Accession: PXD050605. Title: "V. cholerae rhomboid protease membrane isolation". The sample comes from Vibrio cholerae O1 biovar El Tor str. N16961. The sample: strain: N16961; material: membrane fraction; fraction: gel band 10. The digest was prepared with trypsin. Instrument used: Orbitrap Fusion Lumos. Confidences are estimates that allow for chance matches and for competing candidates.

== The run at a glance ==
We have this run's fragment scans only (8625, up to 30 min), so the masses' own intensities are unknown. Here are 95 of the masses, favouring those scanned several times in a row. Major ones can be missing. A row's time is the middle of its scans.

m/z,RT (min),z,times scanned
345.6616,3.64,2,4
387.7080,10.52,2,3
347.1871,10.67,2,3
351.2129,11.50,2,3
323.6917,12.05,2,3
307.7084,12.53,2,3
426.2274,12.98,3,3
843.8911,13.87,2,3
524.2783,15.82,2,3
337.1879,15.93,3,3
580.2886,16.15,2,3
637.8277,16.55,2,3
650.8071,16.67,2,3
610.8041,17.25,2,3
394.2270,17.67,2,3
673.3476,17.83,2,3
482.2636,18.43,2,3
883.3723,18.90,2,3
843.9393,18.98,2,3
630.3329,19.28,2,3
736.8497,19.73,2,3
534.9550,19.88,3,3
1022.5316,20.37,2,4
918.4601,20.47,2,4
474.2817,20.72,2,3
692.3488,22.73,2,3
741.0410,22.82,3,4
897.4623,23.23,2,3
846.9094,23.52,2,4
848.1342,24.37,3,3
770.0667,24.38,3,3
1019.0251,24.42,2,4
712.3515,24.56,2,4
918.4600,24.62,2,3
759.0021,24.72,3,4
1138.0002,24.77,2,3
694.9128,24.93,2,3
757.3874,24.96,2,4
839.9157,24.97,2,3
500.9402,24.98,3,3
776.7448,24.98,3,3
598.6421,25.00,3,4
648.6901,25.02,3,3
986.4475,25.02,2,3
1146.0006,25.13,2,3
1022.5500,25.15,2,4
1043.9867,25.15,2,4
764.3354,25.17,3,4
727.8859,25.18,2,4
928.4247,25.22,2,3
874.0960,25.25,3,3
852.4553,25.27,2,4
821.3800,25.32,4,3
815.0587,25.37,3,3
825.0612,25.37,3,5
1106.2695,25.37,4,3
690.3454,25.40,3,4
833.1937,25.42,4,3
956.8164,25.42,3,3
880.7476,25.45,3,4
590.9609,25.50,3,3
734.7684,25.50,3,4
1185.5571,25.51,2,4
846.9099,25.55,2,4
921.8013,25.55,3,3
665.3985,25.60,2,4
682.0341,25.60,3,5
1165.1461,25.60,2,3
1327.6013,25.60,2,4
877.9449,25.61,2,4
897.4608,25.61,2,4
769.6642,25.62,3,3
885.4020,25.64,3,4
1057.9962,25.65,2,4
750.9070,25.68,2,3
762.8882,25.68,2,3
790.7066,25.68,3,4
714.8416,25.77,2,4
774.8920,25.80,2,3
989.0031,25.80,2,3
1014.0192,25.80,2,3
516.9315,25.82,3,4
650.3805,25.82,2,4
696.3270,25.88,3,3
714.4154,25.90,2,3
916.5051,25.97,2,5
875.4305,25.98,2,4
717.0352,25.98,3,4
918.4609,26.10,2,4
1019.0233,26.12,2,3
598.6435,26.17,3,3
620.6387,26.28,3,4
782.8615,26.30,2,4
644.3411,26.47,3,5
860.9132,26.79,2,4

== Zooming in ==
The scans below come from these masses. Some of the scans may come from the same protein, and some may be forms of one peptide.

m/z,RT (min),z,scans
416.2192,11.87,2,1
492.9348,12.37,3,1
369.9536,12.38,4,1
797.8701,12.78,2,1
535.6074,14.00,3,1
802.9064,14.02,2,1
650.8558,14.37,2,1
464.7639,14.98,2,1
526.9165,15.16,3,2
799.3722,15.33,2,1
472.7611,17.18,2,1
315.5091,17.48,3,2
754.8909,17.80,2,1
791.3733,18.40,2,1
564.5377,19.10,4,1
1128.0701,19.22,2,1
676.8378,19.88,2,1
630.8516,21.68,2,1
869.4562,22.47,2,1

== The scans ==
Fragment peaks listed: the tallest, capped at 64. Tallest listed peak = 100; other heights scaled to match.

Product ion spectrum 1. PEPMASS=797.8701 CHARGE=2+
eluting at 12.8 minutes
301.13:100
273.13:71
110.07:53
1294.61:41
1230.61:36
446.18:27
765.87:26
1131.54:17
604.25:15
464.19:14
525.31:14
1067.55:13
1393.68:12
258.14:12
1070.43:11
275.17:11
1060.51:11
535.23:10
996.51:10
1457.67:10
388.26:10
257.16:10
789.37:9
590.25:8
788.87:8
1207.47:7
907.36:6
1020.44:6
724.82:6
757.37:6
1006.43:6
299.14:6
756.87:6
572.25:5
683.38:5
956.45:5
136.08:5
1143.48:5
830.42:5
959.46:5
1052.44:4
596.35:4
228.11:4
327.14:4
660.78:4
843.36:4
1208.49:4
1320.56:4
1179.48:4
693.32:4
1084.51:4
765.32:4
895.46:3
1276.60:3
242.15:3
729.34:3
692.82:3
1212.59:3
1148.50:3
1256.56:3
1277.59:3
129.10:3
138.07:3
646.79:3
ID: HYYATEM(+15.99)SAHIQK, probability 0.99
From: Uncharacterized protein (VC_A0547, Q9KM42)
Interpreted peaks:
301.13:100 b2
273.13:71 a2
110.07:53 immonium H
1294.61:41 y11
1230.61:36 y11-CH4SO
446.18:27 b3-H2O
765.87:26 precursor-CH4SO++
1131.54:17 y10
604.25:15 b10++
464.19:14 b3
525.31:14 y4
1067.55:13 y10-CH4SO
1393.68:12 y12-CH4SO
258.14:12 y2-NH3
1070.43:11 b9
275.17:11 y2
1060.51:11 y9
535.23:10 b4
996.51:10 y9-CH4SO
1457.67:10 y12
388.26:10 y3
257.16:10 y2-H2O
789.37:9 precursor-H2O++ iso1
590.25:8 n/a
788.87:8 precursor-H2O++
1207.47:7 b10
907.36:6 n/a
1020.44:6 n/a
724.82:6 b12++
757.37:6 n/a
1006.43:6 b9-CH4SO
299.14:6 YY-CO internal
756.87:6 n/a
572.25:5 n/a
683.38:5 y6
956.45:5 n/a
136.08:5 immonium Y
1143.48:5 b10-CH4SO
830.42:5 y7
959.46:5 y8
1052.44:4 n/a
596.35:4 y5
228.11:4 n/a
327.14:4 YY internal
660.78:4 n/a
843.36:4 n/a
1208.49:4 n/a
1320.56:4 b11
1179.48:4 a10
693.32:4 n/a
1084.51:4 n/a
765.32:4 b6
895.46:3 y8-CH4SO
1276.60:3 y11-H2O
242.15:3 IQ internal
729.34:3 y12++
692.82:3 n/a
1212.59:3 n/a
1148.50:3 n/a
1256.56:3 b11-CH4SO
1277.59:3 y11-NH3
129.10:3 y1-H2O
138.07:3 n/a
646.79:3 n/a

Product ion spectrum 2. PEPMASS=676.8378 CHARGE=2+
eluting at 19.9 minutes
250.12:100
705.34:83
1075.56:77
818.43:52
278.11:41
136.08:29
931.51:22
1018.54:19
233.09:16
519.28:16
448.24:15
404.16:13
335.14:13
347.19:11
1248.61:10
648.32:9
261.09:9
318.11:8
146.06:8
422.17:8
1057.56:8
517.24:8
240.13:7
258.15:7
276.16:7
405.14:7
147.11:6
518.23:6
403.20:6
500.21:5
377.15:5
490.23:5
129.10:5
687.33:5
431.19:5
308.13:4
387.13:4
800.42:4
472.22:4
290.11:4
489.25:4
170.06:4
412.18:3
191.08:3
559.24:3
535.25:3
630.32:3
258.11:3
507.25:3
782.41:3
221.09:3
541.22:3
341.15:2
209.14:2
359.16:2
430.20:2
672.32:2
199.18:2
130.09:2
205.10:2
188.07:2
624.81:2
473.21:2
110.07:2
ID: NYGSLIGEATAEK, probability 0.99
From: Cell shape-determining protein MreB (mreB, H9L4S9)
Interpreted peaks:
250.12:100 a2
705.34:83 y7
1075.56:77 y11
818.43:52 y8
278.11:41 b2
136.08:29 immonium Y
931.51:22 y9
1018.54:19 y10
233.09:16 n/a
519.28:16 y5
448.24:15 y4
404.16:13 b4-H2O
335.14:13 b3
347.19:11 y3
1248.61:10 n/a
648.32:9 y6
261.09:9 b2-NH3
318.11:8 b3-NH3
146.06:8 n/a
422.17:8 b4
1057.56:8 y11-H2O
517.24:8 b5-H2O
240.13:7 n/a
258.15:7 y2-H2O
276.16:7 y2
405.14:7 b4-NH3
147.11:6 y1
518.23:6 b5-NH3
403.20:6 n/a
500.21:5 n/a
377.15:5 n/a
490.23:5 n/a
129.10:5 y1-H2O
687.33:5 y7-H2O
431.19:5 n/a
308.13:4 YGS internal
387.13:4 n/a
800.42:4 y8-H2O
472.22:4 n/a
290.11:4 YGS-H2O internal
489.25:4 n/a
170.06:4 n/a
412.18:3 n/a
191.08:3 n/a
559.24:3 n/a
535.25:3 b5
630.32:3 n/a
258.11:3 GEA internal
507.25:3 a5
782.41:3 n/a
221.09:3 YG internal
541.22:3 n/a
341.15:2 n/a
209.14:2 n/a
359.16:2 GEAT internal
430.20:2 n/a
672.32:2 n/a
199.18:2 n/a
130.09:2 y1-NH3
205.10:2 n/a
188.07:2 n/a
624.81:2 n/a
473.21:2 n/a
110.07:2 n/a

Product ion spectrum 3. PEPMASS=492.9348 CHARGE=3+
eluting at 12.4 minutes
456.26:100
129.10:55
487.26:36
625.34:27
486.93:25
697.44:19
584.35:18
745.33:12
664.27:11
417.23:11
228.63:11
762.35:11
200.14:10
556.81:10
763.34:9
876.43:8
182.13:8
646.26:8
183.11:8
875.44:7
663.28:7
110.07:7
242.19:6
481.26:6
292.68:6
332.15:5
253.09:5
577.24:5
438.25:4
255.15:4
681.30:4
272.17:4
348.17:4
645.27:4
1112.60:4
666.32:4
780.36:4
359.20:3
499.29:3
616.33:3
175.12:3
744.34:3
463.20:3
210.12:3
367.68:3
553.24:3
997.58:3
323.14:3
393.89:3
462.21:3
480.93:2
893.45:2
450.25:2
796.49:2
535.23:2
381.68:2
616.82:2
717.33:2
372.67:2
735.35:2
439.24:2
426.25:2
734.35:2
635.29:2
ID: QVHDNSVLKPSPR, probability 0.99
From: Cell shape-determining protein MreB (mreB, H9L4S9)
Interpreted peaks:
456.26:100 y4
129.10:55 n/a
487.26:36 precursor-NH3+++
625.34:27 y11++
486.93:25 precursor-H2O+++
697.44:19 y6
584.35:18 y5
745.33:12 n/a
664.27:11 b6-NH3
417.23:11 y11+++
228.63:11 y4++
762.35:11 b7-H2O
200.14:10 a2
556.81:10 y10++
763.34:9 b7-NH3
876.43:8 b8-NH3
182.13:8 n/a
646.26:8 n/a
183.11:8 n/a
875.44:7 b8-H2O
663.28:7 b6-H2O
110.07:7 immonium H
242.19:6 LK internal
481.26:6 n/a
292.68:6 y5++
332.15:5 b6-H2O++
253.09:5 HD internal
577.24:5 b5-NH3
438.25:4 y4-H2O
255.15:4 y2-NH3
681.30:4 b6
272.17:4 y2
348.17:4 b3-NH3
645.27:4 n/a
1112.60:4 y10
666.32:4 n/a
780.36:4 b7
359.20:3 y3
499.29:3 y9++
616.33:3 y11-H2O++
175.12:3 y1
744.34:3 n/a
463.20:3 b4-NH3
210.12:3 b2-H2O
367.68:3 n/a
553.24:3 n/a
997.58:3 y9
323.14:3 n/a
393.89:3 n/a
462.21:3 b4-H2O
480.93:2 n/a
893.45:2 b8
450.25:2 y12+++
796.49:2 n/a
535.23:2 n/a
381.68:2 b7-H2O++
616.82:2 y11-NH3++
717.33:2 n/a
372.67:2 n/a
735.35:2 n/a
439.24:2 n/a
426.25:2 n/a
734.35:2 n/a
635.29:2 n/a

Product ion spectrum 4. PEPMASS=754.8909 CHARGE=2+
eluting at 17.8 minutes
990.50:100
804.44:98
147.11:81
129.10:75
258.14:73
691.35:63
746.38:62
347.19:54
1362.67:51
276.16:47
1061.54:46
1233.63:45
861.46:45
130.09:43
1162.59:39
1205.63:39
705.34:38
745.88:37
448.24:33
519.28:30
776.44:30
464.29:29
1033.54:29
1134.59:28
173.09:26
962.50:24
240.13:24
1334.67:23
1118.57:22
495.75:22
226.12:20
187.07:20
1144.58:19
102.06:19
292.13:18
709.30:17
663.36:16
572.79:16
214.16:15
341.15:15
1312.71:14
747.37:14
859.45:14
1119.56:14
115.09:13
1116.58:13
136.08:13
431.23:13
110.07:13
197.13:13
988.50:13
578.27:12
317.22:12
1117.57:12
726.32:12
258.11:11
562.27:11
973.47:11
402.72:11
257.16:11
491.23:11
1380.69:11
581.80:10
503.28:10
Against scan 2, this peptide measures about 156.11 Da heavier. The peaks in common include scan 2's y1, y2, y3, y4, y5 and y7. Shifted by that mass: scan 2's b3 to 491.23 (b4 here), b4 to 578.27 (b5 here), b5 to 691.35 (b6 here).
ID: RNYGSLIGEATAEK, probability 0.99
From: Cell shape-determining protein MreB (mreB, H9L4S9)
Interpreted peaks:
990.50:100 b9
804.44:98 b7
147.11:81 y1
129.10:75 y1-H2O
258.14:73 y2-H2O
691.35:63 b6
746.38:62 precursor-NH3++
347.19:54 y3
1362.67:51 b13
276.16:47 y2
1061.54:46 b10
1233.63:45 b12
861.46:45 b8
130.09:43 y1-NH3
1162.59:39 b11
1205.63:39 a12
705.34:38 y7
745.88:37 precursor-H2O++
448.24:33 y4
519.28:30 y5
776.44:30 a7
464.29:29 n/a
1033.54:29 a10
1134.59:28 a11
173.09:26 AT internal
962.50:24 a9
240.13:24 n/a
1334.67:23 y13-H2O
1118.57:22 n/a
495.75:22 b9++
226.12:20 n/a
187.07:20 GE internal
1144.58:19 b11-H2O
102.06:19 immonium E
292.13:18 n/a
709.30:17 n/a
663.36:16 a6
572.79:16 b11-H2O++
214.16:15 n/a
341.15:15 n/a
1312.71:14 n/a
747.37:14 n/a
859.45:14 n/a
1119.56:14 n/a
115.09:13 n/a
1116.58:13 n/a
136.08:13 immonium Y
431.23:13 b8++
110.07:13 n/a
197.13:13 n/a
988.50:13 n/a
578.27:12 b5
317.22:12 n/a
1117.57:12 n/a
726.32:12 n/a
258.11:11 GEA internal
562.27:11 n/a
973.47:11 b9-NH3
402.72:11 b7++
257.16:11 n/a
491.23:11 b4
1380.69:11 n/a
581.80:10 b11++
503.28:10 n/a
Further peaks fit a co-eluting peptide: QIHEAM(+15.99)PQPVKELGADVEQK (3+, m/z 755.05): y4 503.28, y8 859.45, y9 988.50, y12 1312.71

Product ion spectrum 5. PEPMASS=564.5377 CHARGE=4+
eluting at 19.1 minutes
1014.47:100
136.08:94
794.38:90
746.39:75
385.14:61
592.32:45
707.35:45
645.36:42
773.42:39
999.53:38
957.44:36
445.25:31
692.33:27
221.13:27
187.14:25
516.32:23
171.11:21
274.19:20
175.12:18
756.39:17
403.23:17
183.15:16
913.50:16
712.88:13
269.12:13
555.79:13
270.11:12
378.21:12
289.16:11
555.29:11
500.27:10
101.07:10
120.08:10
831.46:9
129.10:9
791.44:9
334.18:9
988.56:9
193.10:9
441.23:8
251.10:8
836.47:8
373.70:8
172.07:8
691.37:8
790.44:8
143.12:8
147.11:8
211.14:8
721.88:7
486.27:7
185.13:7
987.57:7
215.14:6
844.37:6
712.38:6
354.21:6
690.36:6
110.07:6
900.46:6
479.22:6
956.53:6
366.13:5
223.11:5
ID: IKHEIGSAYPGDDVQEIEVR, probability 0.90
From: Cell shape-determining protein MreB (mreB, H9L4S9)
Interpreted peaks:
1014.47:100 n/a
136.08:94 immonium Y
794.38:90 n/a
746.39:75 n/a
385.14:61 PGDD internal
592.32:45 n/a
707.35:45 n/a
645.36:42 y5
773.42:39 y6
999.53:38 b9
957.44:36 n/a
445.25:31 n/a
692.33:27 b13++
221.13:27 n/a
187.14:25 n/a
516.32:23 y4
171.11:21 n/a
274.19:20 y2
175.12:18 y1
756.39:17 y6-NH3
403.23:17 y3
183.15:16 n/a
913.50:16 n/a
712.88:13 n/a
269.12:13 n/a
555.79:13 n/a
270.11:12 PGD internal
378.21:12 y6-H2O++
289.16:11 n/a
555.29:11 n/a
500.27:10 b9++
101.07:10 immonium Q
120.08:10 n/a
831.46:9 n/a
129.10:9 n/a
791.44:9 n/a
334.18:9 n/a
988.56:9 n/a
193.10:9 n/a
441.23:8 n/a
251.10:8 n/a
836.47:8 b8
373.70:8 n/a
172.07:8 n/a
691.37:8 n/a
790.44:8 n/a
143.12:8 n/a
147.11:8 n/a
211.14:8 n/a
721.88:7 n/a
486.27:7 n/a
185.13:7 n/a
987.57:7 n/a
215.14:6 n/a
844.37:6 n/a
712.38:6 n/a
354.21:6 n/a
690.36:6 n/a
110.07:6 immonium H
900.46:6 n/a
479.22:6 n/a
956.53:6 n/a
366.13:5 n/a
223.11:5 n/a

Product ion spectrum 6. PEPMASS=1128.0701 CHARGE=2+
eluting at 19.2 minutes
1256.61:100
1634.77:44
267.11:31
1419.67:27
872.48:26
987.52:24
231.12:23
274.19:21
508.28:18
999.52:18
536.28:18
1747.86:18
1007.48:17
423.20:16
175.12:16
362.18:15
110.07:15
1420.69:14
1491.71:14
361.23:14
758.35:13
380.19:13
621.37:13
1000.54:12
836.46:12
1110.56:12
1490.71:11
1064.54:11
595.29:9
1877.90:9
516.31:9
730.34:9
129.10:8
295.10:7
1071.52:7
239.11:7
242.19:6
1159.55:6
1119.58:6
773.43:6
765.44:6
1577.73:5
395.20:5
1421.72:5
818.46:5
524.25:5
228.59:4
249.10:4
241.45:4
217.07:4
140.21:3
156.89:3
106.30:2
The same neutral mass as scan 5, in a different charge state and at about the same time. Recurring here: that scan's b8, b9, y1, y2, y4 and y6.
ID: IKHEIGSAYPGDDVQEIEVR, probability 0.99
From: Cell shape-determining protein MreB (mreB, H9L4S9)
Interpreted peaks:
1256.61:100 y11
1634.77:44 y15
267.11:31 HE internal
1419.67:27 y12
872.48:26 y7
987.52:24 y8
231.12:23 n/a
274.19:21 y2
508.28:18 b4
999.52:18 b9
536.28:18 n/a
1747.86:18 y16
1007.48:17 y18++
423.20:16 n/a
175.12:16 y1
362.18:15 HEI-H2O internal
110.07:15 immonium H
1420.69:14 n/a
1491.71:14 y13 iso1
361.23:14 b3-H2O
758.35:13 n/a
380.19:13 HEI internal
621.37:13 b5
1000.54:12 n/a
836.46:12 b8
1110.56:12 n/a
1490.71:11 y13
1064.54:11 n/a
595.29:9 n/a
1877.90:9 n/a
516.31:9 y4
730.34:9 n/a
129.10:8 n/a
295.10:7 n/a
1071.52:7 y19++
239.11:7 HE-CO internal
242.19:6 b2
1159.55:6 y10
1119.58:6 precursor-NH3++
773.43:6 y6
765.44:6 b7
1577.73:5 y14
395.20:5 KHE internal
1421.72:5 n/a
818.46:5 b8-H2O
524.25:5 n/a
228.59:4 n/a
249.10:4 HE-H2O internal
241.45:4 n/a
217.07:4 n/a
140.21:3 n/a
156.89:3 n/a
106.30:2 n/a

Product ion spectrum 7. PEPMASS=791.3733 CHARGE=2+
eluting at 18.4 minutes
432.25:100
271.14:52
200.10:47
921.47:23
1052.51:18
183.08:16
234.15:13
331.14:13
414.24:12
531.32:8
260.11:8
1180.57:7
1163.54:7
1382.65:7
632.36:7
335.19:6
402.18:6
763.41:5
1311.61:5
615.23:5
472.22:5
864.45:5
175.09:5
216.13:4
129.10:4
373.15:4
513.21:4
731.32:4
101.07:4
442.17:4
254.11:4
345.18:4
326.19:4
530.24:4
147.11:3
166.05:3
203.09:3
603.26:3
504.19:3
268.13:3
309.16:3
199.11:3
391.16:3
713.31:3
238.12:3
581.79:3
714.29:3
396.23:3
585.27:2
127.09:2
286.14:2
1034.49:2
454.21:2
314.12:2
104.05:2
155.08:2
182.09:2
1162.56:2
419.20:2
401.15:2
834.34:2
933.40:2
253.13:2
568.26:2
ID: AQAMQMGTMTVPTSK, probability 0.99
From: Uncharacterized protein (VC_A0547, Q9KM42)
Interpreted peaks:
432.25:100 y4
271.14:52 b3
200.10:47 b2
921.47:23 y9
1052.51:18 y10
183.08:16 b2-NH3
234.15:13 y2
331.14:13 QAM internal
414.24:12 y4-H2O
531.32:8 y5
260.11:8 MQ internal
1180.57:7 y11
1163.54:7 y11-NH3
1382.65:7 y13
632.36:7 y6
335.19:6 y3
402.18:6 b4
763.41:5 y7
1311.61:5 y12
615.23:5 n/a
472.22:5 n/a
864.45:5 y8
175.09:5 AM-CO internal
216.13:4 y2-H2O
129.10:4 y1-H2O
373.15:4 n/a
513.21:4 b5-NH3
731.32:4 n/a
101.07:4 immonium Q
442.17:4 n/a
254.11:4 b3-NH3
345.18:4 n/a
326.19:4 n/a
530.24:4 b5
147.11:3 y1
166.05:3 n/a
203.09:3 AM internal
603.26:3 n/a
504.19:3 n/a
268.13:3 PTS-H2O internal
309.16:3 n/a
199.11:3 PT internal
391.16:3 n/a
713.31:3 n/a
238.12:3 n/a
581.79:3 y11-H2O++
714.29:3 n/a
396.23:3 n/a
585.27:2 n/a
127.09:2 n/a
286.14:2 PTS internal
1034.49:2 n/a
454.21:2 n/a
314.12:2 n/a
104.05:2 immonium M
155.08:2 n/a
182.09:2 b2-H2O
1162.56:2 y11-H2O
419.20:2 n/a
401.15:2 n/a
834.34:2 n/a
933.40:2 n/a
253.13:2 b3-H2O
568.26:2 n/a

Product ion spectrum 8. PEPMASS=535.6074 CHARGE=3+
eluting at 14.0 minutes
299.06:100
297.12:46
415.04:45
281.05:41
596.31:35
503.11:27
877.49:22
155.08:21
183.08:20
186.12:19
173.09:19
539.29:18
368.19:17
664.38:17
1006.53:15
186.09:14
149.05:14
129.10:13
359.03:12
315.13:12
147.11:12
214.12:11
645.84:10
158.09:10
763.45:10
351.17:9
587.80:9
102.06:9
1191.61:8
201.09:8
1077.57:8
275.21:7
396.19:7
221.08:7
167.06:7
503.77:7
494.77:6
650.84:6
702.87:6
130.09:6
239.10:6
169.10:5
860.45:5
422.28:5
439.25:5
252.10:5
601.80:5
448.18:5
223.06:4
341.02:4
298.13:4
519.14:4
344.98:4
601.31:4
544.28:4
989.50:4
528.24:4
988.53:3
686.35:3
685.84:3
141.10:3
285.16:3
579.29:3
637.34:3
ID: EANVNAENVQNFKK, probability 0.99
From: Probable D-methionine-binding lipoprotein MetQ (metQ, Q9KTJ7)
Interpreted peaks:
299.06:100 n/a
297.12:46 b3-H2O
415.04:45 n/a
281.05:41 n/a
596.31:35 y10++
503.11:27 n/a
877.49:22 y7
155.08:21 n/a
183.08:20 b2-H2O
186.12:19 NV-CO internal
173.09:19 a2
539.29:18 y9++
368.19:17 n/a
664.38:17 y5
1006.53:15 y8
186.09:14 AN internal
149.05:14 n/a
129.10:13 y1-H2O
359.03:12 n/a
315.13:12 b3
147.11:12 y1
214.12:11 NV internal
645.84:10 y11++
158.09:10 AN-CO internal
763.45:10 y6
351.17:9 n/a
587.80:9 y10-NH3++
102.06:9 a1
1191.61:8 y10
201.09:8 b2
1077.57:8 y9
275.21:7 y2
396.19:7 b4-H2O
221.08:7 n/a
167.06:7 n/a
503.77:7 y8++
494.77:6 y8-H2O++
650.84:6 n/a
702.87:6 y12++
130.09:6 y1-NH3
239.10:6 n/a
169.10:5 n/a
860.45:5 n/a
422.28:5 y3
439.25:5 y7++
252.10:5 n/a
601.80:5 n/a
448.18:5 n/a
223.06:4 n/a
341.02:4 n/a
298.13:4 n/a
519.14:4 n/a
344.98:4 n/a
601.31:4 n/a
544.28:4 n/a
989.50:4 y8-NH3
528.24:4 b5
988.53:3 y8-H2O
686.35:3 n/a
685.84:3 n/a
141.10:3 n/a
285.16:3 ANV internal
579.29:3 n/a
637.34:3 y11-NH3++

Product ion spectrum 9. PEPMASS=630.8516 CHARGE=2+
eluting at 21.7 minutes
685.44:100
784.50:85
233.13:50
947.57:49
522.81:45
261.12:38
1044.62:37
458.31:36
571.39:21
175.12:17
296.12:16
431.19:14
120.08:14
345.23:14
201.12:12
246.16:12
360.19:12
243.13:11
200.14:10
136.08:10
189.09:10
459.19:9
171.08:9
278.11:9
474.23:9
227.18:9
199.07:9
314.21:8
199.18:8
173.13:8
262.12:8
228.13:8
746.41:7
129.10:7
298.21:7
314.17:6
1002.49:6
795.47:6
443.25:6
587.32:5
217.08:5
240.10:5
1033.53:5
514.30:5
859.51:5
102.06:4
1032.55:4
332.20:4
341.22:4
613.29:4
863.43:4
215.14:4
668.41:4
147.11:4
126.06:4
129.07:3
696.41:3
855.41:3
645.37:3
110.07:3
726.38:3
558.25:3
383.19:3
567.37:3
ID: ESPYVNILVAR, probability 0.99
From: Probable D-methionine-binding lipoprotein MetQ (metQ, Q9KTJ7)
Interpreted peaks:
685.44:100 y6
784.50:85 y7
233.13:50 PY-CO internal
947.57:49 y8
522.81:45 y9++
261.12:38 PY internal
1044.62:37 y9
458.31:36 y4
571.39:21 y5
175.12:17 y1
296.12:16 b3-H2O
431.19:14 n/a
120.08:14 n/a
345.23:14 y3
201.12:12 n/a
246.16:12 y2
360.19:12 PYV internal
243.13:11 n/a
200.14:10 NI-CO internal
136.08:10 immonium Y
189.09:10 a2
459.19:9 b4-H2O
171.08:9 n/a
278.11:9 n/a
474.23:9 PYVN internal
227.18:9 IL internal
199.07:9 b2-H2O
314.21:8 n/a
199.18:8 IL-CO internal
173.13:8 n/a
262.12:8 n/a
228.13:8 NI internal
746.41:7 n/a
129.10:7 n/a
298.21:7 n/a
314.17:6 n/a
1002.49:6 n/a
795.47:6 n/a
443.25:6 n/a
587.32:5 PYVNI internal
217.08:5 b2
240.10:5 n/a
1033.53:5 n/a
514.30:5 y9-NH3++
859.51:5 n/a
102.06:4 a1
1032.55:4 n/a
332.20:4 n/a
341.22:4 NIL internal
613.29:4 n/a
863.43:4 n/a
215.14:4 n/a
668.41:4 y6-NH3
147.11:4 n/a
126.06:4 n/a
129.07:3 n/a
696.41:3 n/a
855.41:3 n/a
645.37:3 n/a
110.07:3 n/a
726.38:3 n/a
558.25:3 b5-H2O
383.19:3 n/a
567.37:3 n/a

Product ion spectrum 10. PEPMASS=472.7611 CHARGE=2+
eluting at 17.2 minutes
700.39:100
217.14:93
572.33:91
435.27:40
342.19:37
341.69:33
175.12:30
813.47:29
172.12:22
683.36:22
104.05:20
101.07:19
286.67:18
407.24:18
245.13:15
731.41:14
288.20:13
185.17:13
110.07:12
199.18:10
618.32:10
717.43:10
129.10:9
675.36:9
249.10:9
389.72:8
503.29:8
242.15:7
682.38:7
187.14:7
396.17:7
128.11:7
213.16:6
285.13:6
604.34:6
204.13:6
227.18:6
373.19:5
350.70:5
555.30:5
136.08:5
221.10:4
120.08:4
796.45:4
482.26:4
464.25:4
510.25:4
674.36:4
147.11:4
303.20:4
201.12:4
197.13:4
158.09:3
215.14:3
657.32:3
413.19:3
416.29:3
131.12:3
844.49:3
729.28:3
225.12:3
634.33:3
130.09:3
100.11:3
ID: MLQHFIR, probability 0.99
From: Cell shape-determining protein MreB (mreB, H9L4S9)
Interpreted peaks:
700.39:100 y5
217.14:93 a2
572.33:91 y4
435.27:40 y3
342.19:37 y5-NH3++
341.69:33 n/a
175.12:30 y1
813.47:29 y6
172.12:22 n/a
683.36:22 y5-NH3
104.05:20 immonium M
101.07:19 immonium Q
286.67:18 y4++
407.24:18 y6++
245.13:15 b2
731.41:14 n/a
288.20:13 y2
185.17:13 n/a
110.07:12 immonium H
199.18:10 n/a
618.32:10 n/a
717.43:10 n/a
129.10:9 n/a
675.36:9 n/a
249.10:9 n/a
389.72:8 n/a
503.29:8 n/a
242.15:7 LQ internal
682.38:7 n/a
187.14:7 n/a
396.17:7 n/a
128.11:7 n/a
213.16:6 n/a
285.13:6 HF internal
604.34:6 n/a
204.13:6 n/a
227.18:6 n/a
373.19:5 b3
350.70:5 y5++
555.30:5 y4-NH3
136.08:5 n/a
221.10:4 n/a
120.08:4 immonium F
796.45:4 y6-NH3
482.26:4 a4
464.25:4 precursor-NH3++
510.25:4 b4
674.36:4 n/a
147.11:4 n/a
303.20:4 n/a
201.12:4 n/a
197.13:4 n/a
158.09:3 y1-NH3
215.14:3 n/a
657.32:3 b5
413.19:3 QHF internal
416.29:3 n/a
131.12:3 n/a
844.49:3 n/a
729.28:3 n/a
225.12:3 n/a
634.33:3 n/a
130.09:3 n/a
100.11:3 n/a

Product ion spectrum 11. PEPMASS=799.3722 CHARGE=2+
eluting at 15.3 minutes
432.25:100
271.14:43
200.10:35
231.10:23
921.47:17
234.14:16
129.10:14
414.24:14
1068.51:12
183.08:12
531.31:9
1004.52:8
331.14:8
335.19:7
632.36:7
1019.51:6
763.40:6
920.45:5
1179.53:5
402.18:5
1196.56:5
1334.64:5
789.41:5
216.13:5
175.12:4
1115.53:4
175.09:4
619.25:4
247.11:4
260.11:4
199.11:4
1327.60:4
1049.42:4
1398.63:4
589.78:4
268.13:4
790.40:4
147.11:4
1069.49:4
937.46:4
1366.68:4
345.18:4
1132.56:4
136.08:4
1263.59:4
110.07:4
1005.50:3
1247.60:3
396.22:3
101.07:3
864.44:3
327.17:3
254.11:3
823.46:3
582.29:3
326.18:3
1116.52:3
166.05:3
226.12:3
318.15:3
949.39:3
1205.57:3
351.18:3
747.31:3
Relative to scan 7, the neutral mass is about 16.00 Da heavier. Shared peaks include scan 7's y2, y3, y4, y5, y6, y7, y8 and y9. Moved by the same mass: scan 7's y10 to 1068.51, y11 to 1196.56, y12 to 1327.60, y13 to 1398.63.
ID: AQAMQM(+15.99)GTMTVPTSK, probability 0.99
From: Uncharacterized protein (VC_A0547, Q9KM42)
Interpreted peaks:
432.25:100 y4
271.14:43 b3
200.10:35 b2
231.10:23 n/a
921.47:17 y9
234.14:16 y2
129.10:14 y1-H2O
414.24:14 y4-H2O
1068.51:12 y10
183.08:12 b2-NH3
531.31:9 y5
1004.52:8 y10-CH4SO
331.14:8 QAM internal
335.19:7 y3
632.36:7 y6
1019.51:6 n/a
763.40:6 y7
920.45:5 n/a
1179.53:5 y11-NH3
402.18:5 b4
1196.56:5 y11
1334.64:5 y13-CH4SO
789.41:5 n/a
216.13:5 y2-H2O
175.12:4 n/a
1115.53:4 n/a
175.09:4 n/a
619.25:4 n/a
247.11:4 n/a
260.11:4 MQ internal
199.11:4 PT internal
1327.60:4 y12
1049.42:4 b10-H2O
1398.63:4 y13
589.78:4 y11-H2O++
268.13:4 n/a
790.40:4 n/a
147.11:4 y1
1069.49:4 n/a
937.46:4 n/a
1366.68:4 n/a
345.18:4 n/a
1132.56:4 n/a
136.08:4 n/a
1263.59:4 n/a
110.07:4 n/a
1005.50:3 n/a
1247.60:3 n/a
396.22:3 n/a
101.07:3 immonium Q
864.44:3 y8
327.17:3 n/a
254.11:3 b3-NH3
823.46:3 n/a
582.29:3 n/a
326.18:3 n/a
1116.52:3 n/a
166.05:3 n/a
226.12:3 n/a
318.15:3 n/a
949.39:3 n/a
1205.57:3 n/a
351.18:3 n/a
747.31:3 n/a

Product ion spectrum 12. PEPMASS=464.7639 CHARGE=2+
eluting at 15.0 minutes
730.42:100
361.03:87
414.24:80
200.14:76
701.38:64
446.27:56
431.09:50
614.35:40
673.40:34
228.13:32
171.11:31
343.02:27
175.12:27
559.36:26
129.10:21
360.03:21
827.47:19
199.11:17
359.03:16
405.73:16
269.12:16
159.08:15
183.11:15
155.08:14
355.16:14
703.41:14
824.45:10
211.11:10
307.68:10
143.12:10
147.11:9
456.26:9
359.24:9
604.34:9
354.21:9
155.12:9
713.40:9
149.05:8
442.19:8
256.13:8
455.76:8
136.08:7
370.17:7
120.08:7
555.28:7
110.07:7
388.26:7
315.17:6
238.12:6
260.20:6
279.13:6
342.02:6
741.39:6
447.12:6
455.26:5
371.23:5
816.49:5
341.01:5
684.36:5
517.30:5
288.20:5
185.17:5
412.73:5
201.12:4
ID: TPGNISAIR, probability 0.99
From: Cell shape-determining protein MreB (mreB, H9L4S9)
Interpreted peaks:
730.42:100 y7
361.03:87 n/a
414.24:80 y8++
200.14:76 n/a
701.38:64 n/a
446.27:56 y4
431.09:50 n/a
614.35:40 n/a
673.40:34 y6
228.13:32 a3
171.11:31 a2
343.02:27 n/a
175.12:27 y1
559.36:26 y5
129.10:21 n/a
360.03:21 n/a
827.47:19 y8
199.11:17 b2
359.03:16 n/a
405.73:16 y8-NH3++
269.12:16 PGN internal
159.08:15 SA internal
183.11:15 IS-H2O internal
155.08:14 PG internal
355.16:14 n/a
703.41:14 n/a
824.45:10 n/a
211.11:10 n/a
307.68:10 n/a
143.12:10 n/a
147.11:9 n/a
456.26:9 n/a
359.24:9 y3
604.34:9 n/a
354.21:9 n/a
155.12:9 n/a
713.40:9 y7-NH3
149.05:8 n/a
442.19:8 n/a
256.13:8 b3
455.76:8 precursor-H2O++
136.08:7 n/a
370.17:7 b4
120.08:7 n/a
555.28:7 n/a
110.07:7 n/a
388.26:7 n/a
315.17:6 NIS internal
238.12:6 b3-H2O
260.20:6 n/a
279.13:6 n/a
342.02:6 n/a
741.39:6 n/a
447.12:6 n/a
455.26:5 n/a
371.23:5 n/a
816.49:5 n/a
341.01:5 n/a
684.36:5 n/a
517.30:5 n/a
288.20:5 y2
185.17:5 n/a
412.73:5 n/a
201.12:4 IS internal

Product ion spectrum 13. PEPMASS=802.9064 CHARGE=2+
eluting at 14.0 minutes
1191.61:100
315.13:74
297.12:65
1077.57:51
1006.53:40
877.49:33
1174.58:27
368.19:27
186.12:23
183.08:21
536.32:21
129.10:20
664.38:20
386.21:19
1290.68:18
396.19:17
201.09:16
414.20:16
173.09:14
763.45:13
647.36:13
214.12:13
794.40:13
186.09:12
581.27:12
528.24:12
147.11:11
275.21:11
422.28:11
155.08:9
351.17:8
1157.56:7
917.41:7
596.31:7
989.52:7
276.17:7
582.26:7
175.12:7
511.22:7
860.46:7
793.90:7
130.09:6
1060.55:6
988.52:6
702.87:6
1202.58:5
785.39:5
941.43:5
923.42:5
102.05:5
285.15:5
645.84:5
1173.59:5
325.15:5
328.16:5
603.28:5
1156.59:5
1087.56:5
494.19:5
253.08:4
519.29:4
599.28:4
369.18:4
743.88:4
The same neutral mass as scan 8, in a different charge state and at about the same time. Recurring here: scan 8's y6, y7, y8, y9, y10, y10++, y11++ and y12++.
ID: EANVNAENVQNFKK, probability 0.99
From: Probable D-methionine-binding lipoprotein MetQ (metQ, Q9KTJ7)
Interpreted peaks:
1191.61:100 y10
315.13:74 b3
297.12:65 b3-H2O
1077.57:51 y9
1006.53:40 y8
877.49:33 y7
1174.58:27 y10-NH3
368.19:27 n/a
186.12:23 NV-CO internal
183.08:21 b2-H2O
536.32:21 y4
129.10:20 y1-H2O
664.38:20 y5
386.21:19 a4
1290.68:18 y11
396.19:17 b4-H2O
201.09:16 b2
414.20:16 b4
173.09:14 a2
763.45:13 y6
647.36:13 y5-NH3
214.12:13 NV internal
794.40:13 precursor-NH3++
186.09:12 AN internal
581.27:12 b6-H2O
528.24:12 b5
147.11:11 y1
275.21:11 y2
422.28:11 y3
155.08:9 n/a
351.17:8 n/a
1157.56:7 n/a
917.41:7 n/a
596.31:7 y10++
989.52:7 y8-NH3
276.17:7 FK internal
582.26:7 b6-NH3
175.12:7 n/a
511.22:7 b5-NH3
860.46:7 y7-NH3
793.90:7 precursor-H2O++
130.09:6 y1-NH3
1060.55:6 y9-NH3
988.52:6 y8-H2O
702.87:6 y12++
1202.58:5 n/a
785.39:5 n/a
941.43:5 b9
923.42:5 b9-H2O
102.05:5 a1
285.15:5 ANV internal
645.84:5 y11++
1173.59:5 y10-H2O
325.15:5 n/a
328.16:5 NVN internal
603.28:5 n/a
1156.59:5 n/a
1087.56:5 n/a
494.19:5 n/a
253.08:4 n/a
519.29:4 y4-NH3
599.28:4 b6
369.18:4 n/a
743.88:4 n/a

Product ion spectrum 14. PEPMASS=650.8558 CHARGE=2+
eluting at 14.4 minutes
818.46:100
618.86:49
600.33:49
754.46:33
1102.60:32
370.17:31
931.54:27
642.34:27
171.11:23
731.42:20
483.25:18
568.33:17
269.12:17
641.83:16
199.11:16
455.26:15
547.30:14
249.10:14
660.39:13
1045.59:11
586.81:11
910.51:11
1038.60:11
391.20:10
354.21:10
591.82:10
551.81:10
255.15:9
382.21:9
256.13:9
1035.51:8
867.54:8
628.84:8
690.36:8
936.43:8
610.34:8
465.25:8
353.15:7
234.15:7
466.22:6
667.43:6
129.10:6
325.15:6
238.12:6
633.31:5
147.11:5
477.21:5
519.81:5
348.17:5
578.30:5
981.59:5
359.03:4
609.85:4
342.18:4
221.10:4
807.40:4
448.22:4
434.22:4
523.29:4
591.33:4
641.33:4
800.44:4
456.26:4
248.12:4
Against scan 12, this peptide measures about 372.18 Da heavier. Recurring here: scan 12's b2, b3 and b4. Shifted by that mass: scan 12's y1 to 547.30 (y4 here), y2 to 660.39 (y5 here), y3 to 731.42 (y6 here), y4 to 818.46 (y7 here), y5 to 931.54 (y8 here).
ID: TPGNISAIRPM(+15.99)K, probability 0.99
From: Cell shape-determining protein MreB (mreB, H9L4S9)
Interpreted peaks:
818.46:100 y7
618.86:49 precursor-CH4SO++
600.33:49 y11++
754.46:33 y7-CH4SO
1102.60:32 y10
370.17:31 b4
931.54:27 y8
642.34:27 precursor-NH3++
171.11:23 a2
731.42:20 y6
483.25:18 b5
568.33:17 y11-CH4SO++
269.12:17 PGN internal
641.83:16 n/a
199.11:16 b2
455.26:15 a5
547.30:14 y4
249.10:14 n/a
660.39:13 y5
1045.59:11 y9
586.81:11 n/a
910.51:11 b9
1038.60:11 y10-CH4SO
391.20:10 y3
354.21:10 n/a
591.82:10 y11-NH3++
551.81:10 y10++
255.15:9 n/a
382.21:9 PGNI internal
256.13:9 b3
1035.51:8 n/a
867.54:8 y8-CH4SO
628.84:8 n/a
690.36:8 n/a
936.43:8 n/a
610.34:8 n/a
465.25:8 b5-H2O
353.15:7 b4-NH3
234.15:7 n/a
466.22:6 n/a
667.43:6 y6-CH4SO
129.10:6 y1-H2O
325.15:6 n/a
238.12:6 b3-H2O
633.31:5 n/a
147.11:5 y1
477.21:5 n/a
519.81:5 y10-CH4SO++
348.17:5 n/a
578.30:5 n/a
981.59:5 n/a
359.03:4 n/a
609.85:4 n/a
342.18:4 a4
221.10:4 n/a
807.40:4 n/a
448.22:4 n/a
434.22:4 n/a
523.29:4 y9++
591.33:4 y11-H2O++
641.33:4 b7
800.44:4 y7-H2O
456.26:4 n/a
248.12:4 n/a
Further peaks fit a co-eluting peptide: QHVEMLEAESK (2+, m/z 650.82): y2 234.15, y4 434.22, y7 807.40, y8 936.43, y9 1035.51

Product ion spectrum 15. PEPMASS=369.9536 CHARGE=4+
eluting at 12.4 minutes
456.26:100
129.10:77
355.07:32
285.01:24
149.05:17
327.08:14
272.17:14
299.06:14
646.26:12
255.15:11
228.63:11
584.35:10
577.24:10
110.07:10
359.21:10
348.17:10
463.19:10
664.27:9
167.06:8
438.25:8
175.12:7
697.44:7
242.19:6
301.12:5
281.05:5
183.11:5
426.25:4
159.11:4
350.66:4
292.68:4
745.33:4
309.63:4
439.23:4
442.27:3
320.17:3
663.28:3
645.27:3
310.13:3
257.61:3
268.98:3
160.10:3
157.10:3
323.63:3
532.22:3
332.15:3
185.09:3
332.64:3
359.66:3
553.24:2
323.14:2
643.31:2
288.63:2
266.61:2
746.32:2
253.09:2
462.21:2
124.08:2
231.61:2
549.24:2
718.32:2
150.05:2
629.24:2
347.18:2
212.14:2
The same neutral mass as scan 3, in a different charge state and at about the same time. Recurring here: that scan's y1, y2, y3, y4, y4++, y5, y5++ and y6.
ID: QVHDNSVLKPSPR, probability 0.99
From: Cell shape-determining protein MreB (mreB, H9L4S9)
Interpreted peaks:
456.26:100 y4
129.10:77 n/a
355.07:32 n/a
285.01:24 n/a
149.05:17 n/a
327.08:14 n/a
272.17:14 y2
299.06:14 n/a
646.26:12 n/a
255.15:11 y2-NH3
228.63:11 y4++
584.35:10 y5
577.24:10 b5-NH3
110.07:10 immonium H
359.21:10 y3
348.17:10 b3-NH3
463.19:10 b4-NH3
664.27:9 b6-NH3
167.06:8 n/a
438.25:8 y4-H2O
175.12:7 y1
697.44:7 y6
242.19:6 LK internal
301.12:5 n/a
281.05:5 n/a
183.11:5 n/a
426.25:4 n/a
159.11:4 n/a
350.66:4 n/a
292.68:4 y5++
745.33:4 n/a
309.63:4 n/a
439.23:4 y4-NH3
442.27:3 y8++
320.17:3 n/a
663.28:3 b6-H2O
645.27:3 n/a
310.13:3 n/a
257.61:3 n/a
268.98:3 n/a
160.10:3 n/a
157.10:3 PS-CO internal
323.63:3 n/a
532.22:3 n/a
332.15:3 b6-H2O++
185.09:3 PS internal
332.64:3 b6-NH3++
359.66:3 n/a
553.24:2 n/a
323.14:2 n/a
643.31:2 n/a
288.63:2 b5-H2O++
266.61:2 n/a
746.32:2 n/a
253.09:2 HD internal
462.21:2 b4-H2O
124.08:2 n/a
231.61:2 b4-H2O++
549.24:2 n/a
718.32:2 n/a
150.05:2 n/a
629.24:2 n/a
347.18:2 b3-H2O
212.14:2 n/a

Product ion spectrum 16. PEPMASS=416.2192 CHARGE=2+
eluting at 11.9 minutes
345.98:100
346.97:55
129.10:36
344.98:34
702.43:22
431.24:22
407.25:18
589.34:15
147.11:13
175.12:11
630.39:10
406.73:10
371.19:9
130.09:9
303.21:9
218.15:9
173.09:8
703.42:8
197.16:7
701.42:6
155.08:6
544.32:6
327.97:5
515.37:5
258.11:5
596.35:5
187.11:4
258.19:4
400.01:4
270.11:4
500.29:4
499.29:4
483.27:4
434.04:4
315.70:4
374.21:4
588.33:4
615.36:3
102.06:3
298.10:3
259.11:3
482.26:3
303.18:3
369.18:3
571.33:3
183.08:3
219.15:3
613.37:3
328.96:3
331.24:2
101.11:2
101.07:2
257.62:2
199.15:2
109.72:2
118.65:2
ID: ESALGAGAR, probability 0.90
From: Cell shape-determining protein MreB (mreB, H9L4S9)
Interpreted peaks:
345.98:100 n/a
346.97:55 n/a
129.10:36 n/a
344.98:34 n/a
702.43:22 n/a
431.24:22 y5
407.25:18 n/a
589.34:15 n/a
147.11:13 n/a
175.12:11 y1
630.39:10 n/a
406.73:10 n/a
371.19:9 n/a
130.09:9 n/a
303.21:9 n/a
218.15:9 n/a
173.09:8 n/a
703.42:8 n/a
197.16:7 n/a
701.42:6 n/a
155.08:6 n/a
544.32:6 y6
327.97:5 n/a
515.37:5 n/a
258.11:5 n/a
596.35:5 n/a
187.11:4 n/a
258.19:4 n/a
400.01:4 n/a
270.11:4 b3-H2O
500.29:4 n/a
499.29:4 n/a
483.27:4 n/a
434.04:4 n/a
315.70:4 n/a
374.21:4 y4
588.33:4 n/a
615.36:3 y7
102.06:3 a1
298.10:3 n/a
259.11:3 n/a
482.26:3 n/a
303.18:3 y3
369.18:3 n/a
571.33:3 n/a
183.08:3 n/a
219.15:3 n/a
613.37:3 n/a
328.96:3 n/a
331.24:2 n/a
101.11:2 n/a
101.07:2 n/a
257.62:2 n/a
199.15:2 n/a
109.72:2 n/a
118.65:2 n/a

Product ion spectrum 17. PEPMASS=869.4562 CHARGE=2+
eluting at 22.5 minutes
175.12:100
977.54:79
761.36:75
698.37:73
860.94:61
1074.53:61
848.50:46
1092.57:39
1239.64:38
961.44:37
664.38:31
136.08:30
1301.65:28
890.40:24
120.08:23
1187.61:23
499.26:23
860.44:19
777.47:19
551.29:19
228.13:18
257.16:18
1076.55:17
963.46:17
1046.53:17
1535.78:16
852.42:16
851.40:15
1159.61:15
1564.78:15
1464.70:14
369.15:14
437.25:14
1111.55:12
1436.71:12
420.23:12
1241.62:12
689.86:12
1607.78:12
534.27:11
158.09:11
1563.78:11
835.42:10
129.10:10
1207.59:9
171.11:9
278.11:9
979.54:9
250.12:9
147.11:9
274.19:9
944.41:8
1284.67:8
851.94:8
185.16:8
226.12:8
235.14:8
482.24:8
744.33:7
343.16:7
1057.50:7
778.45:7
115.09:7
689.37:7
ID: IGGDRFDEAIINYVR, probability 0.90
From: Cell shape-determining protein MreB (mreB, H9L4S9)
Interpreted peaks:
175.12:100 y1
977.54:79 y8
761.36:75 b7
698.37:73 y11++
860.94:61 precursor-NH3++
1074.53:61 b10
848.50:46 y7
1092.57:39 y9
1239.64:38 y10
961.44:37 b9
664.38:31 y5
136.08:30 immonium Y
1301.65:28 b12
890.40:24 b8
120.08:23 immonium F
1187.61:23 b11
499.26:23 b5
860.44:19 precursor-H2O++
777.47:19 y6
551.29:19 y4
228.13:18 b3
257.16:18 y2-NH3
1076.55:17 n/a
963.46:17 n/a
1046.53:17 a10
1535.78:16 a14
852.42:16 n/a
851.40:15 n/a
1159.61:15 a11
1564.78:15 b14 iso1
1464.70:14 b13
369.15:14 n/a
437.25:14 y3
1111.55:12 n/a
1436.71:12 n/a
420.23:12 y3-NH3
1241.62:12 n/a
689.86:12 y11-NH3++
1607.78:12 y14-NH3
534.27:11 y4-NH3
158.09:11 y1-NH3
1563.78:11 b14
835.42:10 n/a
129.10:10 n/a
1207.59:9 n/a
171.11:9 b2
278.11:9 NY internal
979.54:9 n/a
250.12:9 NY-CO internal
147.11:9 n/a
274.19:9 y2
944.41:8 b9-NH3
1284.67:8 n/a
851.94:8 n/a
185.16:8 n/a
226.12:8 n/a
235.14:8 n/a
482.24:8 b5-NH3
744.33:7 b7-NH3
343.16:7 b4
1057.50:7 b10-NH3
778.45:7 n/a
115.09:7 n/a
689.37:7 y11-H2O++

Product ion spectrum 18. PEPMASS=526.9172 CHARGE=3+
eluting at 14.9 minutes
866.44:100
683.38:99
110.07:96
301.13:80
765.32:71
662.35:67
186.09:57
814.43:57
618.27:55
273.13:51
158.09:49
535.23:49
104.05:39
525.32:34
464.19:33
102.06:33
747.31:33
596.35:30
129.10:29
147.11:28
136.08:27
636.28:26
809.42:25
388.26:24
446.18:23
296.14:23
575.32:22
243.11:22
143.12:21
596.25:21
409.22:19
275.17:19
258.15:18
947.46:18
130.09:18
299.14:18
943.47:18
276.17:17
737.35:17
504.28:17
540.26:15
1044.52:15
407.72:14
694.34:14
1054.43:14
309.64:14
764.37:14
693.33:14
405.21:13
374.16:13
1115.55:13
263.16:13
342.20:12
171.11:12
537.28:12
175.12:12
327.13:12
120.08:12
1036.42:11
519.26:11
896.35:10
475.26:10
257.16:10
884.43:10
Against scan 1, this peptide measures about 16.00 Da lighter. Recurring here: scan 1's b3, b4, b6, y2, y3, y4, y5 and y6. Shifted by that mass, divided by the ion's charge: scan 1's b9 to 1054.43, b10++ to 596.25, y7 to 814.43, y8 to 943.47, y9 to 1044.52.
ID: HYYATEMSAHIQK, probability 0.99
From: Uncharacterized protein (VC_A0547, Q9KM42)
Interpreted peaks:
866.44:100 n/a
683.38:99 y6
110.07:96 immonium H
301.13:80 b2
765.32:71 b6
662.35:67 n/a
186.09:57 n/a
814.43:57 y7
618.27:55 b5-H2O
273.13:51 a2
158.09:49 n/a
535.23:49 b4
104.05:39 immonium M
525.32:34 y4
464.19:33 b3
102.06:33 immonium E
747.31:33 b6-H2O
596.35:30 y5
129.10:29 y1-H2O
147.11:28 y1
136.08:27 immonium Y
636.28:26 b5
809.42:25 n/a
388.26:24 y3
446.18:23 b3-H2O
296.14:23 SAH internal
575.32:22 n/a
243.11:22 n/a
143.12:21 n/a
596.25:21 b10++
409.22:19 SAHI internal
275.17:19 y2
258.15:18 y2-NH3
947.46:18 n/a
130.09:18 y1-NH3
299.14:18 YY-CO internal
943.47:18 y8
276.17:17 n/a
737.35:17 n/a
504.28:17 n/a
540.26:15 n/a
1044.52:15 y9
407.72:14 y7++
694.34:14 n/a
1054.43:14 b9
309.64:14 b5-H2O++
764.37:14 n/a
693.33:14 n/a
405.21:13 n/a
374.16:13 b6-H2O++
1115.55:13 y10
263.16:13 y4++
342.20:12 y6++
171.11:12 n/a
537.28:12 n/a
175.12:12 n/a
327.13:12 YY internal
120.08:12 n/a
1036.42:11 b9-H2O
519.26:11 n/a
896.35:10 b7
475.26:10 n/a
257.16:10 y2-H2O
884.43:10 n/a
Further peaks fit a co-eluting peptide: NAGFSAVETR (2+, m/z 526.27): y1 175.12, b2 186.09, b3 243.11, y2 276.17, y3 405.21, y4 504.28, y5 575.32, y6 662.35, y7 809.42, y8 866.44

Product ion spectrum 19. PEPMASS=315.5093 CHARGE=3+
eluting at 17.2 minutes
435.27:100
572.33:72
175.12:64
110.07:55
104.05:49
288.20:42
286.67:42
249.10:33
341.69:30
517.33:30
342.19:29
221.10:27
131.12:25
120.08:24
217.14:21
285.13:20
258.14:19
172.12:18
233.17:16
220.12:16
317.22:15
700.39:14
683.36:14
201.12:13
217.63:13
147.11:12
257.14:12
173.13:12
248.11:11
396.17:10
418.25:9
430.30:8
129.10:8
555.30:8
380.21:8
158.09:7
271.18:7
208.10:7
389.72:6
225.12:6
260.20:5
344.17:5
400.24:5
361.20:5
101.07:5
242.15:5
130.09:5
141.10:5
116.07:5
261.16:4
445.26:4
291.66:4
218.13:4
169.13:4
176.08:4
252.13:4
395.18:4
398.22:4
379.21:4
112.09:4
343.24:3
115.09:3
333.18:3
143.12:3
The same neutral mass as scan 10, in a different charge state and at about the same time. The peaks in common include scan 10's y1, y2, y3, y4, y4++ and y5.
ID: MLQHFIR, probability 0.99
From: Cell shape-determining protein MreB (mreB, H9L4S9)
Interpreted peaks:
435.27:100 y3
572.33:72 y4
175.12:64 y1
110.07:55 immonium H
104.05:49 immonium M
288.20:42 y2
286.67:42 y4++
249.10:33 n/a
341.69:30 n/a
517.33:30 n/a
342.19:29 y5-NH3++
221.10:27 n/a
131.12:25 n/a
120.08:24 immonium F
217.14:21 a2
285.13:20 HF internal
258.14:19 n/a
172.12:18 n/a
233.17:16 FI-CO internal
220.12:16 n/a
317.22:15 n/a
700.39:14 y5
683.36:14 y5-NH3
201.12:13 n/a
217.63:13 n/a
147.11:12 n/a
257.14:12 HF-CO internal
173.13:12 n/a
248.11:11 n/a
396.17:10 n/a
418.25:9 y3-NH3
430.30:8 n/a
129.10:8 n/a
555.30:8 y4-NH3
380.21:8 n/a
158.09:7 y1-NH3
271.18:7 y2-NH3
208.10:7 n/a
389.72:6 n/a
225.12:6 n/a
260.20:5 n/a
344.17:5 n/a
400.24:5 n/a
361.20:5 n/a
101.07:5 immonium Q
242.15:5 LQ internal
130.09:5 n/a
141.10:5 n/a
116.07:5 n/a
261.16:4 FI internal
445.26:4 n/a
291.66:4 n/a
218.13:4 n/a
169.13:4 n/a
176.08:4 n/a
252.13:4 n/a
395.18:4 n/a
398.22:4 HFI internal
379.21:4 LQH internal
112.09:4 immonium R-NH3
343.24:3 n/a
115.09:3 n/a
333.18:3 n/a
143.12:3 n/a

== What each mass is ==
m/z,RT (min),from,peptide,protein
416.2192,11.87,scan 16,ESALGAGAR,mreB
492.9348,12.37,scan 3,QVHDNSVLKPSPR,mreB
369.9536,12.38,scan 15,QVHDNSVLKPSPR,mreB
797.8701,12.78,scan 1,HYYATEM(+15.99)SAHIQK,Uncharacterized protein (Q9KM42)
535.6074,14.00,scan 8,EANVNAENVQNFKK,metQ
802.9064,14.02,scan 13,EANVNAENVQNFKK,metQ
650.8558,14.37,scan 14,TPGNISAIRPM(+15.99)K,mreB
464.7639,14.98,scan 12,TPGNISAIR,mreB
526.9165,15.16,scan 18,HYYATEMSAHIQK,Uncharacterized protein (Q9KM42)
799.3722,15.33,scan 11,AQAMQM(+15.99)GTMTVPTSK,Uncharacterized protein (Q9KM42)
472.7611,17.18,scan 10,MLQHFIR,mreB
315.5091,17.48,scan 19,MLQHFIR,mreB
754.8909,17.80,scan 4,RNYGSLIGEATAEK,mreB
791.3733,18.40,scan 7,AQAMQMGTMTVPTSK,Uncharacterized protein (Q9KM42)
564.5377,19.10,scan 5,IKHEIGSAYPGDDVQEIEVR,mreB
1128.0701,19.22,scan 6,IKHEIGSAYPGDDVQEIEVR,mreB
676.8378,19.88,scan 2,NYGSLIGEATAEK,mreB
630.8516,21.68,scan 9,ESPYVNILVAR,metQ
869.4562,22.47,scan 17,IGGDRFDEAIINYVR,mreB

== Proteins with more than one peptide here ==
- Scans 1, 7, 11 and 18: 2 peptides of Uncharacterized protein (VC_A0547, Q9KM42). These scans cover residues 2-16 and 44-56 of its 62 residues.
- Scans 2, 3, 4, 5, 6, 10, 12, 14, 15, 16, 17 and 19: 9 peptides of Cell shape-determining protein MreB (mreB, H9L4S9). These scans cover residues 66-77, 90-109, 128-136 and 189-237 of its 347 residues.
- Scans 8, 9 and 13: 2 peptides of Probable D-methionine-binding lipoprotein MetQ (metQ, Q9KTJ7). These scans cover residues 222-246 of its 269 residues.